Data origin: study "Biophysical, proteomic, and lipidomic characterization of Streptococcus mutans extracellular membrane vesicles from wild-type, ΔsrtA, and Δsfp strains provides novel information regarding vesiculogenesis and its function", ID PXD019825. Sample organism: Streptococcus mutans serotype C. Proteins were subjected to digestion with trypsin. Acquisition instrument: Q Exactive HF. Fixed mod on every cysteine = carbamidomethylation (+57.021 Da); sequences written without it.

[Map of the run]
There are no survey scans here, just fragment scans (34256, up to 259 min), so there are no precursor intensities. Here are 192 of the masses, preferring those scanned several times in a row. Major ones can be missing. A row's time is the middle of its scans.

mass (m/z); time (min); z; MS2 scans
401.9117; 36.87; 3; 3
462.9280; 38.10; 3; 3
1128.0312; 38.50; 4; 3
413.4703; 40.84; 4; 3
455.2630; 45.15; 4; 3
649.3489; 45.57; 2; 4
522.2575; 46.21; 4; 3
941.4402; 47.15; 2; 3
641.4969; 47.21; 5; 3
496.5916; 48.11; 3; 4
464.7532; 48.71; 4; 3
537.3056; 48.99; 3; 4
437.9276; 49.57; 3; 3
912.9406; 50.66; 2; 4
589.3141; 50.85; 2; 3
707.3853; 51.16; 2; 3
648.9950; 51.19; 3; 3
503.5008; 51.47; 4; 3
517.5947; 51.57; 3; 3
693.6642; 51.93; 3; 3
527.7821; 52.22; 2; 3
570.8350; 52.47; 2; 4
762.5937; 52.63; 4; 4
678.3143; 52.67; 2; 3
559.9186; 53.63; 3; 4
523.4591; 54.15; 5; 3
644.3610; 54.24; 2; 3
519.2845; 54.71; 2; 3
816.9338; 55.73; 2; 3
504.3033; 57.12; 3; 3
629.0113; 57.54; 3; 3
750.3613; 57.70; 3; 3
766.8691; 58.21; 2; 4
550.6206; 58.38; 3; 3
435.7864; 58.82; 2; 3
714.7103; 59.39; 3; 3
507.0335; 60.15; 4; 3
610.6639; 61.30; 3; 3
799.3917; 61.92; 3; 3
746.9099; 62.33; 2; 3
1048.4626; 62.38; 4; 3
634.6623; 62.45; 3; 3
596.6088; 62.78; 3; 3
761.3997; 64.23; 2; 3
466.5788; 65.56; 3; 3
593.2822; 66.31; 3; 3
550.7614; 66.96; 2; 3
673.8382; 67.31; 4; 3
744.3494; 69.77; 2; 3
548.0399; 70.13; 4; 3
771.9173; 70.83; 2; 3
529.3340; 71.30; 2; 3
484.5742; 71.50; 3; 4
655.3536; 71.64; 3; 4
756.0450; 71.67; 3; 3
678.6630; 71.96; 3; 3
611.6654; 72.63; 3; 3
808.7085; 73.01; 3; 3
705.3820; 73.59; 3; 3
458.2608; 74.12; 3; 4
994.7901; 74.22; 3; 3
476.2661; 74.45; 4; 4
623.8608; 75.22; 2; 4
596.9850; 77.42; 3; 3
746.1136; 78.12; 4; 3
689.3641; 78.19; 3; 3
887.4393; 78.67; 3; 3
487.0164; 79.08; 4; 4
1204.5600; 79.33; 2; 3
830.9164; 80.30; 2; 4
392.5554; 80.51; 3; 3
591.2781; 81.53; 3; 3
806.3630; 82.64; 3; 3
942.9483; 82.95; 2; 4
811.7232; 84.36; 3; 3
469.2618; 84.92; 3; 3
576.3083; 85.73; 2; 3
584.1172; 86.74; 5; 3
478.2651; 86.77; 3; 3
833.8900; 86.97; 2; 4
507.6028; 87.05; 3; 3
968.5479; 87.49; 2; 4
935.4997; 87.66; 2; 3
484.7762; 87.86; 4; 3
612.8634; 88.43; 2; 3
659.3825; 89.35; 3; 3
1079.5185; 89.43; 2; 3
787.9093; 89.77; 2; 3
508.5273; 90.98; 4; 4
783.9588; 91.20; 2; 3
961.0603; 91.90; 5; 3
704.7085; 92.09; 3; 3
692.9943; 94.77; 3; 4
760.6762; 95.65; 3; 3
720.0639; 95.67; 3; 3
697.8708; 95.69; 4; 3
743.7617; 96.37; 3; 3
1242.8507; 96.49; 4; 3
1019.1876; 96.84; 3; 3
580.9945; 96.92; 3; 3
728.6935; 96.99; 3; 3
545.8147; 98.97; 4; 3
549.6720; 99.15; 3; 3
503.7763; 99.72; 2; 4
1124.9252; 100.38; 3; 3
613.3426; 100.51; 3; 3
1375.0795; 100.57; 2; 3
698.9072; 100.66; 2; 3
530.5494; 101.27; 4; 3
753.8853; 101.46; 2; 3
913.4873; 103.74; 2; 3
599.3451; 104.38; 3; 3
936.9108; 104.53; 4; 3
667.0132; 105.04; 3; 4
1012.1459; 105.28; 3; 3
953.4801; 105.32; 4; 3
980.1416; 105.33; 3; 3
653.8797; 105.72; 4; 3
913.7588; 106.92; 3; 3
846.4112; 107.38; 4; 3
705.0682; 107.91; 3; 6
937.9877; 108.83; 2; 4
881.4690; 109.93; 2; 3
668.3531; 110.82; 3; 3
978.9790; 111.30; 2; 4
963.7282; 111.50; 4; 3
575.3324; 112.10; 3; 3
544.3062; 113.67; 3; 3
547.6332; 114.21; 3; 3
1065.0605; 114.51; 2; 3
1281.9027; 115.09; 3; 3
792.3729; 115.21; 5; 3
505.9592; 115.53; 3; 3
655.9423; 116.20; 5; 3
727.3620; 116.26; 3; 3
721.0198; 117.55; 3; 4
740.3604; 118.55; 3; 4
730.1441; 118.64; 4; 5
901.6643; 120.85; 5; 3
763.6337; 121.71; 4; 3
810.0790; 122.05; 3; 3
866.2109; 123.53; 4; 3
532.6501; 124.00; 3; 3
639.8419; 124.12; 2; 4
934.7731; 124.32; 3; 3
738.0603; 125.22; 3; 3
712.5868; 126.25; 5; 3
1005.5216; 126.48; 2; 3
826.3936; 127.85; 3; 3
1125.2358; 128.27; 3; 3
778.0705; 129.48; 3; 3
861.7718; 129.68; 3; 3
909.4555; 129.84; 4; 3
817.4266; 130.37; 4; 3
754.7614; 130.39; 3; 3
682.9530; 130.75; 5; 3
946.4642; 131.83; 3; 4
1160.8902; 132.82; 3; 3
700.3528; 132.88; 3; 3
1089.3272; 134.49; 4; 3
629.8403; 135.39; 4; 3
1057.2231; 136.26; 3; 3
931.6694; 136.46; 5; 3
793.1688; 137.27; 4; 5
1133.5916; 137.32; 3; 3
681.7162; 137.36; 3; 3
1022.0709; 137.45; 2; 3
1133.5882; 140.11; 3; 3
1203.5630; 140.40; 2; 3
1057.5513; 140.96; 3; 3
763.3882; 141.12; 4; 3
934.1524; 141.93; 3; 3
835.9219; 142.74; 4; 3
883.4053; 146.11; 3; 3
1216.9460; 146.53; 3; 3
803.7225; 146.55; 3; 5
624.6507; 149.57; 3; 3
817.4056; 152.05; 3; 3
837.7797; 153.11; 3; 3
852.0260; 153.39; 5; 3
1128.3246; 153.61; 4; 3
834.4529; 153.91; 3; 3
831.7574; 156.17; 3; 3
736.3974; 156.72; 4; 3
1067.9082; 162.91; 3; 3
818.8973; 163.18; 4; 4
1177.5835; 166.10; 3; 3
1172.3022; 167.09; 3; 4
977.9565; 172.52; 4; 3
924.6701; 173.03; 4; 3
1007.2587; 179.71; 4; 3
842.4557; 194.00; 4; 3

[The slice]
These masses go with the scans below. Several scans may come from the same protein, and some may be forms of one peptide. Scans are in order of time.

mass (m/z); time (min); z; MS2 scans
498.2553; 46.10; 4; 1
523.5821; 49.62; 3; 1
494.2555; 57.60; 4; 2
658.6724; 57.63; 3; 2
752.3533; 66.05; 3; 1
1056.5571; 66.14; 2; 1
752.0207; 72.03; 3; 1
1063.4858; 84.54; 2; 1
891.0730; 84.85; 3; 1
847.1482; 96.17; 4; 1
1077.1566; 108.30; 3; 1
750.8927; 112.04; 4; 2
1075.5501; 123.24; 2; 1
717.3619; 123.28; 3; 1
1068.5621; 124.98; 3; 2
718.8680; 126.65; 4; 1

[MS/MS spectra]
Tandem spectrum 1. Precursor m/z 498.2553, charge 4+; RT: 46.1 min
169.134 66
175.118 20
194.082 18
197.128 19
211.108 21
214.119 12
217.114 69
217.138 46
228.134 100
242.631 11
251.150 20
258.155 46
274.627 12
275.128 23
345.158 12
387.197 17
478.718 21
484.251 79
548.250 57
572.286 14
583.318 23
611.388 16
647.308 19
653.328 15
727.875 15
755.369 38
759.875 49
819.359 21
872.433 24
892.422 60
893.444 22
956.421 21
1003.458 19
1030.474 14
Proposed sequence: VQIMGGVVLHHGDVPEM[Oxidation]R (probable, 90%)
From: Protein translocase subunit SecA (secA, Q8DSF0)
Peak identities:
- y1, 175.12
- y4, 548.25
- y4(2+), 274.63
- y5, 647.31
- y7, 819.36
- y8, 956.42
- y8(2+), 478.72
- y11(2+), 653.33
- y14(2+), 759.88
- b2, 228.13
- y2-64, 258.16
- y3-64, 387.20
- y4-64, 484.25
- y4-64(2+), 242.63
- y5-64, 583.32
- y7-64, 755.37
- y8-64, 892.42
- y14-64(2+), 727.88
- b2-17, 211.11
- int(GGV), 214.12
- int(MGGV), 345.16

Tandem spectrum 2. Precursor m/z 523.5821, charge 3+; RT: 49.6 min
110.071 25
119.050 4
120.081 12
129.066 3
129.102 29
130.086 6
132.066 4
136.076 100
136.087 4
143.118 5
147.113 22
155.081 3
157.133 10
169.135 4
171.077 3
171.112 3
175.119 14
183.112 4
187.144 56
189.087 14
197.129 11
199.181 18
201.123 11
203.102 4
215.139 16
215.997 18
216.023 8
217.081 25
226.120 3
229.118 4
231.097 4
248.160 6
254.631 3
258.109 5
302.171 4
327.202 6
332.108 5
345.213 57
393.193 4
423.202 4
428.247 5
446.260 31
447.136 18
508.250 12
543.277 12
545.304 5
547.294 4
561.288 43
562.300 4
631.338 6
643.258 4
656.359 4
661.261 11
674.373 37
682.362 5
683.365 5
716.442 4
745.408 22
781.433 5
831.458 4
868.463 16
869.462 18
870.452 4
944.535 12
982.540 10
Proposed sequence: TLSEDDYAIDTPTK (secure, 99%)
From: Protein translocase subunit SecA (secA, Q8DSF0)
Peak identities:
- y1, 147.11
- y2, 248.16
- y3, 345.21
- y4, 446.26
- y5, 561.29
- y6, 674.37
- y7, 745.41
- b2, 215.14
- b3, 302.17
- b6, 661.26
- y1-18, 129.10
- y1-17, 130.09
- y3-18, 327.20
- y4-18, 428.25
- y5-18, 543.28
- y6-18, 656.36
- b2-18, 197.13
- b6-18, 643.26
- a2, 187.14
- int(LS-18), 183.11
- int(SE-28), 189.09
- int(LS), 201.12
- int(SE), 217.08
- int(ID), 229.12
- int(SED), 332.11
- int(SEDD), 447.14
- immonium Y, 136.08
Apparently also in the isolation window: ILTEQLSVHQIER, 3+, precursor 522.63. Ions: y1 175.12, y4 545.30, y5 682.36, y6 781.43, y7 868.46

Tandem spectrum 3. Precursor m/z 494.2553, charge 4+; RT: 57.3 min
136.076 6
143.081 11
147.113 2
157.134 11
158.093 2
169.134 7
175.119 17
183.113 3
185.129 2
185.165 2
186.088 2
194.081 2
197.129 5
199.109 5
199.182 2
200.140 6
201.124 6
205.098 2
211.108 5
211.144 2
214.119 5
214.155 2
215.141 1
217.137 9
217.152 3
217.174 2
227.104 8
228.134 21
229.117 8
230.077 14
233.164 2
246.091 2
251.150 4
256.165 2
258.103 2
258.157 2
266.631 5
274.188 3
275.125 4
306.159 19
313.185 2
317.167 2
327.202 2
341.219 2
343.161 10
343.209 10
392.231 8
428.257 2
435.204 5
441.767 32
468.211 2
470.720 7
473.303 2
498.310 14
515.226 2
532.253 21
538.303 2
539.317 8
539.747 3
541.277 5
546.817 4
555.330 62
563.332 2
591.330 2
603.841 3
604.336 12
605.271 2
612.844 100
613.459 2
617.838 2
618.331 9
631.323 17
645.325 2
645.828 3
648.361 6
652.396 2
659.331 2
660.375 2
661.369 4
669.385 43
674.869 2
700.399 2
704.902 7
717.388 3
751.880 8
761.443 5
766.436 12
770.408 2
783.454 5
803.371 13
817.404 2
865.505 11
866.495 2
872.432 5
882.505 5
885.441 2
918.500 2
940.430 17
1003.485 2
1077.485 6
Against scan 1, this peptide measures about 16.00 Da lighter. The peaks in common include scan 1's b2 and y1. Shifted by that mass, divided by the ion's charge: that scan's y4 to 532.25, y4(2+) to 266.63, y7 to 803.37, y8 to 940.43, y8(2+) to 470.72.
Proposed sequence: VQIMGGVVLHHGDVPEMR (secure, 99%)
From: Protein translocase subunit SecA (secA, Q8DSF0)
Peak identities:
- y1, 175.12
- y2, 306.16
- y3, 435.20
- y4, 532.25
- y4(2+), 266.63
- y5, 631.32
- y7, 803.37
- y8, 940.43
- y8(2+), 470.72
- y9, 1077.49
- y11(2+), 645.33
- y14(2+), 751.88
- y15(2+), 817.40
- b2, 228.13
- b3, 341.22
- b15(2+), 770.41
- y1-17, 158.09
- y4-17, 515.23
- b2-17, 211.11
- a2, 200.14
- int(GGV), 214.12
- int(MGG), 246.09
- int(GVV), 256.17
- int(GGVV), 313.19
- y11(2+) isotope, 645.83

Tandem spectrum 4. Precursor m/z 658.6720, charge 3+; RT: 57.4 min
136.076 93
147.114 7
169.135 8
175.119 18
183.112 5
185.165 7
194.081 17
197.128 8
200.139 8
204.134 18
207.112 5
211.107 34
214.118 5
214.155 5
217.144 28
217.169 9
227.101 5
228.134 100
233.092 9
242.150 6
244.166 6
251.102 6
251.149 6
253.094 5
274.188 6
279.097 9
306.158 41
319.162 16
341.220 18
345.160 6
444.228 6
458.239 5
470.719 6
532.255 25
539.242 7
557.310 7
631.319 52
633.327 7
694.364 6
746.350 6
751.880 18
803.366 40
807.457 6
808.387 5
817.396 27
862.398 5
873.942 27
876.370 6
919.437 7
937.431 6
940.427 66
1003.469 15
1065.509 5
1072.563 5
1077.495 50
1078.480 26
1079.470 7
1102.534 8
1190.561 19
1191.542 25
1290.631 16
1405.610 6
Same neutral mass as scan 3, at another charge and at about the same time. Recurring here: that scan's y4, y5, y7, y8, y8(2+), y9, y14(2+) and y15(2+).
Proposed sequence: VQIMGGVVLHHGDVPEMR (secure, 99%)
From: Protein translocase subunit SecA (secA, Q8DSF0)
Peak identities:
- y1, 175.12
- y2, 306.16
- y4, 532.26
- y5, 631.32
- y6, 746.35
- y7, 803.37
- y8, 940.43
- y8(2+), 470.72
- y9, 1077.50
- y9(2+), 539.24
- y10, 1190.56
- y14(2+), 751.88
- y15(2+), 817.40
- y16(2+), 873.94
- b2, 228.13
- b3, 341.22
- y15-18(2+), 808.39
- b2-17, 211.11
- a2, 200.14
- int(VP-28), 169.14
- int(VP), 197.13
- int(GGV), 214.12
- int(QI-28), 214.16
- int(PE), 227.10
- int(QI), 242.15
- int(LH), 251.15
- int(MGGV), 345.16

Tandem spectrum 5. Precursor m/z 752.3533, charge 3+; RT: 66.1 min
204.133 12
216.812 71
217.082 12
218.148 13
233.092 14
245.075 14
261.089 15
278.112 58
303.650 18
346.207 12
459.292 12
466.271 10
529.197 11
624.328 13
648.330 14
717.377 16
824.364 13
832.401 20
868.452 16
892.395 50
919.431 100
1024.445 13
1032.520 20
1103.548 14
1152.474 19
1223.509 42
Proposed sequence: KVEGYAN[Deamidated]EMEALSDEELQAK (probable, 95%)
From: Protein translocase subunit SecA (secA, Q8DSF0)
Peak identities:
- y2, 218.15
- y3, 346.21
- y4, 459.29
- y6, 717.38
- y7, 832.40
- y8, 919.43
- y9, 1032.52
- y10, 1103.55
- b6, 648.33
- b8, 892.40
- b10, 1152.47
- b11, 1223.51
- int(N[Deamidated]E-28), 217.08
- int(EM-28), 233.09
- int(N[Deamidated]E), 245.08
- int(EM), 261.09

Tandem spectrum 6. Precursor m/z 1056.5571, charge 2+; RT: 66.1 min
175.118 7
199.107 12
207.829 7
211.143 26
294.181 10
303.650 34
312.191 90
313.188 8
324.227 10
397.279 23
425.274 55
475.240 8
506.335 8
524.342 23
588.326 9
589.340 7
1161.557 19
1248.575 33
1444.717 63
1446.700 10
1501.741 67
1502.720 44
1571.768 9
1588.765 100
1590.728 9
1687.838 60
Proposed sequence: TPLIVSGPVSTETNQLYHR (secure, 99%)
From: Protein translocase subunit SecA (secA, Q8DSF0)
Peak identities:
- y1, 175.12
- y3, 475.24
- y4, 588.33
- y9, 1161.56
- y12, 1444.72
- y13, 1501.74
- y14, 1588.77
- y15, 1687.84
- b2, 199.11
- b3, 312.19
- b4, 425.27
- b5, 524.34
- b3-18, 294.18
- b5-18, 506.34
- a4, 397.28
- int(PL), 211.14
- int(PLI), 324.23

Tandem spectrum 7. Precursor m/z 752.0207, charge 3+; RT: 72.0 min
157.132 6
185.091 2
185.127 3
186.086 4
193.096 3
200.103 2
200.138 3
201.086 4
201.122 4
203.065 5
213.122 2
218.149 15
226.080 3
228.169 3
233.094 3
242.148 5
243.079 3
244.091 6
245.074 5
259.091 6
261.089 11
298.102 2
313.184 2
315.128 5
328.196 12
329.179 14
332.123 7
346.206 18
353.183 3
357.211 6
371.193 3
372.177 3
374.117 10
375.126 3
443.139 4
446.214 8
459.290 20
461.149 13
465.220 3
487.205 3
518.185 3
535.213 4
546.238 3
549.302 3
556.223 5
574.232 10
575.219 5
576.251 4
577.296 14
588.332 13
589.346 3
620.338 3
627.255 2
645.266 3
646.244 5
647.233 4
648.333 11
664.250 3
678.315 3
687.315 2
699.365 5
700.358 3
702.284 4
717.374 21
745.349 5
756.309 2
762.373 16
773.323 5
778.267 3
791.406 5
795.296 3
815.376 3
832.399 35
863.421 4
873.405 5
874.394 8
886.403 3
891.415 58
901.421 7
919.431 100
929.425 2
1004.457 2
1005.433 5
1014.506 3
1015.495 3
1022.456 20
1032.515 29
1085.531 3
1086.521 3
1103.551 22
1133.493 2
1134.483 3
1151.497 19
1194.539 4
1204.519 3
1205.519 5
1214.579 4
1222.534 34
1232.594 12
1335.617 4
Against scan 5, the neutral mass is about 1.00 Da lighter. Shared peaks include scan 5's y2, y3, y4, y6, y7, y8, y9 and y10. Moved by the same mass: that scan's b8 to 891.42, b10 to 1151.50, b11 to 1222.53.
Proposed sequence: KVEGYANEMEALSDEELQAK (secure, 99%)
From: Protein translocase subunit SecA (secA, Q8DSF0)
Peak identities:
- y2, 218.15
- y3, 346.21
- y4, 459.29
- y5, 588.33
- y6, 717.37
- y7, 832.40
- y8, 919.43
- y9, 1032.52
- y10, 1103.55
- y11, 1232.59
- b2, 228.17
- b3, 357.21
- b5, 577.30
- b6, 648.33
- b7, 762.37
- b8, 891.42
- b8(2+), 446.21
- b9, 1022.46
- b10, 1151.50
- b10(2+), 576.25
- b11, 1222.53
- b12, 1335.62
- y2-18, 200.14
- y2-17, 201.12
- y3-18, 328.20
- y3-17, 329.18
- y6-18, 699.37
- y7-17, 815.38
- y8-18, 901.42
- y9-18, 1014.51
- y9-17, 1015.50
- y10-18, 1085.53
- y10-17, 1086.52
- y11-18, 1214.58
- b7-17, 745.35
- b8-18, 873.41
- b8-17, 874.39
- b9-17, 1005.43
- b10-18, 1133.49
- b11-18, 1204.52
- a5, 549.30
- a6, 620.34
- a8, 863.42
- a11, 1194.54
- int(AL-28), 157.13
- int(AL), 185.13
- int(AN), 186.09
- int(QA), 200.10
- int(EA), 201.09
- int(SD), 203.07
- int(NE-18), 226.08
- int(EM-28), 233.09
- int(LQ), 242.15
- int(EM-18), 243.08
- int(NE), 244.09
- int(DE), 245.07
- int(EE), 259.09
- int(EM), 261.09
- int(LQA), 313.18
- int(ANE), 315.13
- int(MEA), 332.12
- int(ELQ-18), 353.18
- int(ELQ), 371.19
- int(EEL), 372.18
- int(DEE), 374.12
- int(SDEE), 461.15

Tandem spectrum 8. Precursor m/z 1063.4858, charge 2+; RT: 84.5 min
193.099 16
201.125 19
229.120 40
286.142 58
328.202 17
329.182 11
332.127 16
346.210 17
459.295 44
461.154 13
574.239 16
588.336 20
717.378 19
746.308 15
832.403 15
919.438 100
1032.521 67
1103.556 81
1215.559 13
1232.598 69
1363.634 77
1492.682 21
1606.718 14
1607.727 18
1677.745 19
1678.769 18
Compared with scan 7, this peptide measures about 128.08 Da lighter. Shared peaks include scan 7's y4, y5, y6, y7, y8, y9, y10 and y11.
Proposed sequence: VEGYANEMEALSDEELQAK (secure, 99%)
From: Protein translocase subunit SecA (secA, Q8DSF0)
Peak identities:
- y3, 346.21
- y4, 459.30
- y5, 588.34
- y6, 717.38
- y7, 832.40
- y8, 919.44
- y9, 1032.52
- y10, 1103.56
- y11, 1232.60
- y12, 1363.63
- y13, 1492.68
- y14, 1606.72
- y15, 1677.75
- b2, 229.12
- b3, 286.14
- y3-17, 329.18
- y11-17, 1215.56
- b7-17, 746.31
- a2, 201.13
- int(MEA), 332.13
- int(SDEE), 461.15
- y14 isotope, 1607.73

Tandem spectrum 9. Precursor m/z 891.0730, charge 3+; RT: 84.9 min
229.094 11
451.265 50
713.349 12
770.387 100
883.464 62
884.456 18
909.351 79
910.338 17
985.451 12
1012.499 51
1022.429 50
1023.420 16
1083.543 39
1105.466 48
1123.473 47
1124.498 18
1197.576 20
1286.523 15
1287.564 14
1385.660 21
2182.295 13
Proposed sequence: REAYNCDITYSTNAEIGFDYLR (secure, 99%)
From: Protein translocase subunit SecA (secA, Q8DSF0)
Peak identities:
- y3, 451.27
- y5, 713.35
- y6, 770.39
- y7, 883.46
- y8, 1012.50
- y9, 1083.54
- y10, 1197.58
- y12, 1385.66
- b7, 909.35
- b8, 1022.43
- b9, 1123.47
- b10, 1286.52
- b9-18, 1105.47

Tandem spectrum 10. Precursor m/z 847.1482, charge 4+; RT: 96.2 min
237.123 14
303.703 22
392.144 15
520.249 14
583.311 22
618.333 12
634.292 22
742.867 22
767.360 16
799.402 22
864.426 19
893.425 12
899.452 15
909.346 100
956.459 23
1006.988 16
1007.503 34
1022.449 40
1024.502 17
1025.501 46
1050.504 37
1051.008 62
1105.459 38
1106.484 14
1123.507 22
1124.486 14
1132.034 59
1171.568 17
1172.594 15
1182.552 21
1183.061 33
Proposed sequence: REAYNCDITYSTNAEIGFDYLRDNMVVR (probable, 90%)
From: Protein translocase subunit SecA (secA, Q8DSF0)
Peak identities:
- y5, 618.33
- y9(2+), 583.31
- y12(2+), 742.87
- y13(2+), 799.40
- y15(2+), 899.45
- y16(2+), 956.46
- y17(2+), 1006.99
- y18(2+), 1050.50
- y19(2+), 1132.03
- y20(2+), 1182.55
- b4, 520.25
- b5, 634.29
- b7, 909.35
- b8, 1022.45
- y19-17(2+), 1123.51
- b9-18, 1105.46
- y18(2+) isotope, 1051.01
- y20(2+) isotope, 1183.06

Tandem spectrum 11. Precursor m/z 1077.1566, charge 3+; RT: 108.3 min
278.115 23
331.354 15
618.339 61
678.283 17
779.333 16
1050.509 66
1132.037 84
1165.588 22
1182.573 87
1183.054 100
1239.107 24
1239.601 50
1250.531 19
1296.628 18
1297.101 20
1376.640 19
Relative to scan 10, this peptide measures about 156.12 Da lighter. The peaks in common include that scan's y5, y18(2+), y19(2+) and y20(2+).
Proposed sequence: EAYNCDITYSTNAEIGFDYLRDNMVVR (probable, 90%)
From: Protein translocase subunit SecA (secA, Q8DSF0)
Peak identities:
- y5, 618.34
- y18(2+), 1050.51
- y19(2+), 1132.04
- y20(2+), 1182.57
- y21(2+), 1239.11
- y22(2+), 1296.63
- y23(2+), 1376.64
- int(YN), 278.12
- y21(2+) isotope, 1239.60

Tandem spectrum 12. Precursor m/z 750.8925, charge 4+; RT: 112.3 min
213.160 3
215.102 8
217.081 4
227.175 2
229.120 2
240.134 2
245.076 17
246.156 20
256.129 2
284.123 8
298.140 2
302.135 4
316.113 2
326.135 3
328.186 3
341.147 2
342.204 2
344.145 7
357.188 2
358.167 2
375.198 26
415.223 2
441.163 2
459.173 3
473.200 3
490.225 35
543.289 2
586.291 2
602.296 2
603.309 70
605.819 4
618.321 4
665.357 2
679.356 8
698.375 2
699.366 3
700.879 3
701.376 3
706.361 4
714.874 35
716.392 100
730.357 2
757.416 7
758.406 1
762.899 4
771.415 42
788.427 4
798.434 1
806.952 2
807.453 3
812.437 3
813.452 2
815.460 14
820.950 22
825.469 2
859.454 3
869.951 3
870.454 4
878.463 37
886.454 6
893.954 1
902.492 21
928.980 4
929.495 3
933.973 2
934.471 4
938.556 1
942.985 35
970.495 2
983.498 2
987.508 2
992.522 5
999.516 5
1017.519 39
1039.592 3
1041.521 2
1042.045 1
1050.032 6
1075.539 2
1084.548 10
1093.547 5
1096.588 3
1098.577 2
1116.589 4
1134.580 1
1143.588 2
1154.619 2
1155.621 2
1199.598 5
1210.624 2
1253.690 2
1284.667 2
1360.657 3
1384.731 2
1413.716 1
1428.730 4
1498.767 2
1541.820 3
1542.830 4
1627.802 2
Proposed sequence: KENMVQRPLNFALVDEVDSVLIDEAR (secure, 99%)
From: Protein translocase subunit SecA (secA, Q8DSF0)
Peak identities:
- y2, 246.16
- y3, 375.20
- y4, 490.23
- y5, 603.31
- y6, 716.39
- y7, 815.46
- y8, 902.49
- y9, 1017.52
- y10, 1116.59
- y12, 1360.66
- b5, 602.30
- b6, 730.36
- b7, 886.45
- b9, 1096.59
- b10, 1210.62
- b10(2+), 605.82
- b11(2+), 679.36
- b12, 1428.73
- b12(2+), 714.87
- b13, 1541.82
- b13(2+), 771.42
- b14(2+), 820.95
- b15(2+), 878.46
- b16(2+), 942.99
- b17(2+), 992.52
- b18(2+), 1050.03
- b19(2+), 1093.55
- b25(2+), 1413.72
- y3-18, 357.19
- y4-17, 473.20
- y6-18, 698.38
- y6-17, 699.37
- y7-17, 798.43
- y9-18, 999.52
- y10-18, 1098.58
- b2-18, 240.13
- b12-17(2+), 706.36
- b13-17(2+), 762.90
- b14-17(2+), 812.44
- b15-17(2+), 869.95
- b16-18(2+), 933.97
- b16-17(2+), 934.47
- b18-17(2+), 1041.52
- b19-18(2+), 1084.55
- int(LV), 213.16
- int(VD), 215.10
- int(DE-28), 217.08
- int(DE), 245.08
- int(VDS-18), 284.12
- int(VDS), 302.14
- int(DEA), 316.11
- int(VDE-18), 326.14
- int(LVD), 328.19
- int(LID), 342.20
- int(VDE), 344.15
- int(DEVD), 459.17
- int(PLNFA), 543.29
- b15-17(2+) isotope, 870.45
- b13 isotope, 1542.83
Apparently also in the isolation window: LLEAGLEVLIPDQAGITEVNR, 3+, precursor 750.75. Ions: b2 227.18, y5 618.32, y7 788.43, b8 825.47, b9 938.56, y11 1199.60

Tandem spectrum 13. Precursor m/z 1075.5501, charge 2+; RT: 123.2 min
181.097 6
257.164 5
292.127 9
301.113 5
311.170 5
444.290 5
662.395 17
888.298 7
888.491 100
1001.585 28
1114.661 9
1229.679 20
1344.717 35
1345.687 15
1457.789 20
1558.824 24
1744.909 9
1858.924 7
Proposed sequence: YQNGETLDDLLPEAFAVVR (probable, 90%)
From: Protein translocase subunit SecA (secA, Q8DSF0)
Peak identities:
- y4, 444.29
- y6, 662.40
- y8, 888.49
- y9, 1001.59
- y10, 1114.66
- y11, 1229.68
- y12, 1344.72
- y13, 1457.79
- y14, 1558.82
- y16, 1744.91
- y17, 1858.92
- b2, 292.13
- y2-17, 257.16
- int(NGE), 301.11

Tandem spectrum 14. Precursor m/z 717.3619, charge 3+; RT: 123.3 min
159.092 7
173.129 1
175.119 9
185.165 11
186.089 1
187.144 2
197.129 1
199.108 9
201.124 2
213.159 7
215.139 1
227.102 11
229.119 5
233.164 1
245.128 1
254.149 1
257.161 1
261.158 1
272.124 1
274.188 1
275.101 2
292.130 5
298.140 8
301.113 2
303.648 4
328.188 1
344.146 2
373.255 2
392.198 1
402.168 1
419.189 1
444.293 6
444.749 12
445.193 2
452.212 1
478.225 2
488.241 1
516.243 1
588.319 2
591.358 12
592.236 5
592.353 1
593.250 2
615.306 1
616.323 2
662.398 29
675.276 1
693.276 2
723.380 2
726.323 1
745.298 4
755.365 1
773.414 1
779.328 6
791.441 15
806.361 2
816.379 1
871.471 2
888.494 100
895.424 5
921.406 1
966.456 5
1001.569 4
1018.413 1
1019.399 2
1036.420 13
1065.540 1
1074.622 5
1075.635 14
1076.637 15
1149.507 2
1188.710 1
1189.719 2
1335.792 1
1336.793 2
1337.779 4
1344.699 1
Same neutral mass as scan 13, at another charge and at about the same time. The peaks in common include scan 13's b2, y4, y6, y8, y9 and y12.
Proposed sequence: YQNGETLDDLLPEAFAVVR (secure, 99%)
From: Protein translocase subunit SecA (secA, Q8DSF0)
Peak identities:
- y1, 175.12
- y2, 274.19
- y3, 373.26
- y4, 444.29
- y5, 591.36
- y6, 662.40
- y7, 791.44
- y8, 888.49
- y8(2+), 444.75
- y9, 1001.57
- y12, 1344.70
- b2, 292.13
- b5, 592.24
- b6, 693.28
- b7, 806.36
- b8, 921.41
- b9, 1036.42
- b10, 1149.51
- y2-17, 257.16
- y8-17, 871.47
- b2-17, 275.10
- b6-18, 675.28
- b9-18, 1018.41
- b9-17, 1019.40
- int(TL-28), 187.14
- int(TL-18), 197.13
- int(PE-28), 199.11
- int(LD-28), 201.12
- int(TL), 215.14
- int(PE), 227.10
- int(LD), 229.12
- int(PEA), 298.14
- int(NGE), 301.11
- int(LDD), 344.15
- int(EAFA), 419.19
- int(TLDD), 445.19
- int(PEAFA), 516.24

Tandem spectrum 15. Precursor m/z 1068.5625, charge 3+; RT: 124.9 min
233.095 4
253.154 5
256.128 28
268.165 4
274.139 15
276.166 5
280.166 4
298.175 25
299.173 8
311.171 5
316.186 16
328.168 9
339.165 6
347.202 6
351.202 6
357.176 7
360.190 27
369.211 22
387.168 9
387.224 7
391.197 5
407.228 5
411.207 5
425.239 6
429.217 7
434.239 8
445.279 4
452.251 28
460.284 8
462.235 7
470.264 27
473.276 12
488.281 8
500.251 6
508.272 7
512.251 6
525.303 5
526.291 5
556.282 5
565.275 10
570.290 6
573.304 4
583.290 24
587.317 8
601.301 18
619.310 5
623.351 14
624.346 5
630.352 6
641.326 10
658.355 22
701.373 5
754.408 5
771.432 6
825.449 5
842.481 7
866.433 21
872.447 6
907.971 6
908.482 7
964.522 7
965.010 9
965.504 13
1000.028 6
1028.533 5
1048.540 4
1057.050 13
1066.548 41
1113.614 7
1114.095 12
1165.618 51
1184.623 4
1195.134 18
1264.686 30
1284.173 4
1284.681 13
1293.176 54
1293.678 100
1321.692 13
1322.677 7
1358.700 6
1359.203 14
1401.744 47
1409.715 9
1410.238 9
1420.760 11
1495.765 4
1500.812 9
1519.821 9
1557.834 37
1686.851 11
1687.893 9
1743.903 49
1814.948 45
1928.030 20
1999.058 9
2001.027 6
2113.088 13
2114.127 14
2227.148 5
Proposed sequence: TLTATMPVYLNALAGEGVHVVTVNEYLATR (secure, 99%)
From: Protein translocase subunit SecA (secA, Q8DSF0)
Peak identities:
- y2, 276.17
- y3, 347.20
- y4, 460.28
- y5, 623.35
- y7, 866.43
- y8, 965.50
- y9, 1066.55
- y10, 1165.62
- y11, 1264.69
- y12, 1401.74
- y12(2+), 701.37
- y13, 1500.81
- y14, 1557.83
- y15, 1686.85
- y16, 1743.90
- y16(2+), 872.45
- y17, 1814.95
- y17(2+), 907.97
- y18, 1928.03
- y18(2+), 964.52
- y19, 1999.06
- y19(2+), 1000.03
- y20, 2113.09
- y20(2+), 1057.05
- y22(2+), 1195.13
- y24(2+), 1293.18
- y25(2+), 1358.70
- b3, 316.19
- b4, 387.22
- b6, 619.31
- y9-18, 1048.54
- y24-18(2+), 1284.17
- y24-17(2+), 1284.68
- b3-18, 298.18
- b4-18, 369.21
- b5-18, 470.26
- b6-18, 601.30
- int(TM), 233.10
- int(TAT-18), 256.13
- int(TAT), 274.14
- int(LNA), 299.17
- int(MPV), 328.17
- int(PVY), 360.19
- int(YLN), 391.20
- int(TMPV), 429.22
- int(YLNA), 462.24
- int(PVYL), 473.28
- int(PVYLN), 587.32
- int(PVYLNA), 658.36
- y24(2+) isotope, 1293.68
- y25(2+) isotope, 1359.20

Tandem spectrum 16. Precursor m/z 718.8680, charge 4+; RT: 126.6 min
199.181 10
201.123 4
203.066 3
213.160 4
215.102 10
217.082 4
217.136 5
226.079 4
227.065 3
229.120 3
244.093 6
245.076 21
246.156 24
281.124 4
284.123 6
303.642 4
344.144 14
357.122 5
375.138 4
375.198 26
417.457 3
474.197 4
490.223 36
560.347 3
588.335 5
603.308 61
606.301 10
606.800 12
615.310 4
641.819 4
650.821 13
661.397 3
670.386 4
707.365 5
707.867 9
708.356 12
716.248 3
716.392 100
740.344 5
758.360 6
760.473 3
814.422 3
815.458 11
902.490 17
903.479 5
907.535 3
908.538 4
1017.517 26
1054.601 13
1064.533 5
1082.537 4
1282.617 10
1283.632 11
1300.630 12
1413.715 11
Against scan 12, this peptide measures about 128.10 Da lighter. Shared peaks include that scan's y2, y3, y4, y5, y6, y7, y8 and y9. Moved by the same mass, divided by the ion's charge: that scan's b5 to 474.20 (b4 here), b7 to 758.36 (b6 here), b10 to 1082.54 (b9 here), b11(2+) to 615.31 (b10(2+) here), b12 to 1300.63 (b11 here).
Proposed sequence: ENMVQRPLNFALVDEVDSVLIDEAR (secure, 99%)
From: Protein translocase subunit SecA (secA, Q8DSF0)
Peak identities:
- y2, 246.16
- y3, 375.20
- y4, 490.22
- y5, 603.31
- y6, 716.39
- y7, 815.46
- y8, 902.49
- y9, 1017.52
- b2, 244.09
- b4, 474.20
- b6, 758.36
- b9, 1082.54
- b10(2+), 615.31
- b11, 1300.63
- b11(2+), 650.82
- b12, 1413.72
- b12(2+), 707.37
- b14(2+), 814.42
- b2-18, 226.08
- b2-17, 227.07
- b3-18, 357.12
- b6-18, 740.34
- b9-18, 1064.53
- b10-18(2+), 606.30
- b10-17(2+), 606.80
- b11-18, 1282.62
- b11-18(2+), 641.82
- int(DS), 203.07
- int(LV), 213.16
- int(VD), 215.10
- int(DE-28), 217.08
- int(DE), 245.08
- int(VDE), 344.14

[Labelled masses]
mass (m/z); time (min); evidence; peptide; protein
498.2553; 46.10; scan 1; VQIMGGVVLHHGDVPEM[Oxidation]R; secA
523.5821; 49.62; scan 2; TLSEDDYAIDTPTK; secA
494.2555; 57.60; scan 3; VQIMGGVVLHHGDVPEMR; secA
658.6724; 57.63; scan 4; VQIMGGVVLHHGDVPEMR; secA
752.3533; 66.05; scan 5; KVEGYAN[Deamidated]EMEALSDEELQAK; secA
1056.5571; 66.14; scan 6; TPLIVSGPVSTETNQLYHR; secA
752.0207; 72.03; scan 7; KVEGYANEMEALSDEELQAK; secA
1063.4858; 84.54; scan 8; VEGYANEMEALSDEELQAK; secA
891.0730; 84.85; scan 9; REAYNCDITYSTNAEIGFDYLR; secA
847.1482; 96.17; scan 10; REAYNCDITYSTNAEIGFDYLRDNMVVR; secA
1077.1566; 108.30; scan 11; EAYNCDITYSTNAEIGFDYLRDNMVVR; secA
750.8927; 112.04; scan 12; KENMVQRPLNFALVDEVDSVLIDEAR; secA
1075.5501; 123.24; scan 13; YQNGETLDDLLPEAFAVVR; secA
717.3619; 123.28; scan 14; YQNGETLDDLLPEAFAVVR; secA
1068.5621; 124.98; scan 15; TLTATMPVYLNALAGEGVHVVTVNEYLATR; secA
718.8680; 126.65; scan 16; ENMVQRPLNFALVDEVDSVLIDEAR; secA

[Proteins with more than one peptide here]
- Scans 1, 2, 3, 4, 5, 6, 7, 8, 9, 10, 11, 12, 13, 14, 15 and 16: 12 peptides of Protein translocase subunit SecA (secA, Q8DSF0). These scans cover residues 25-44, 52-70, 84-101, 107-136, 165-237 and 244-257 of its 839 residues.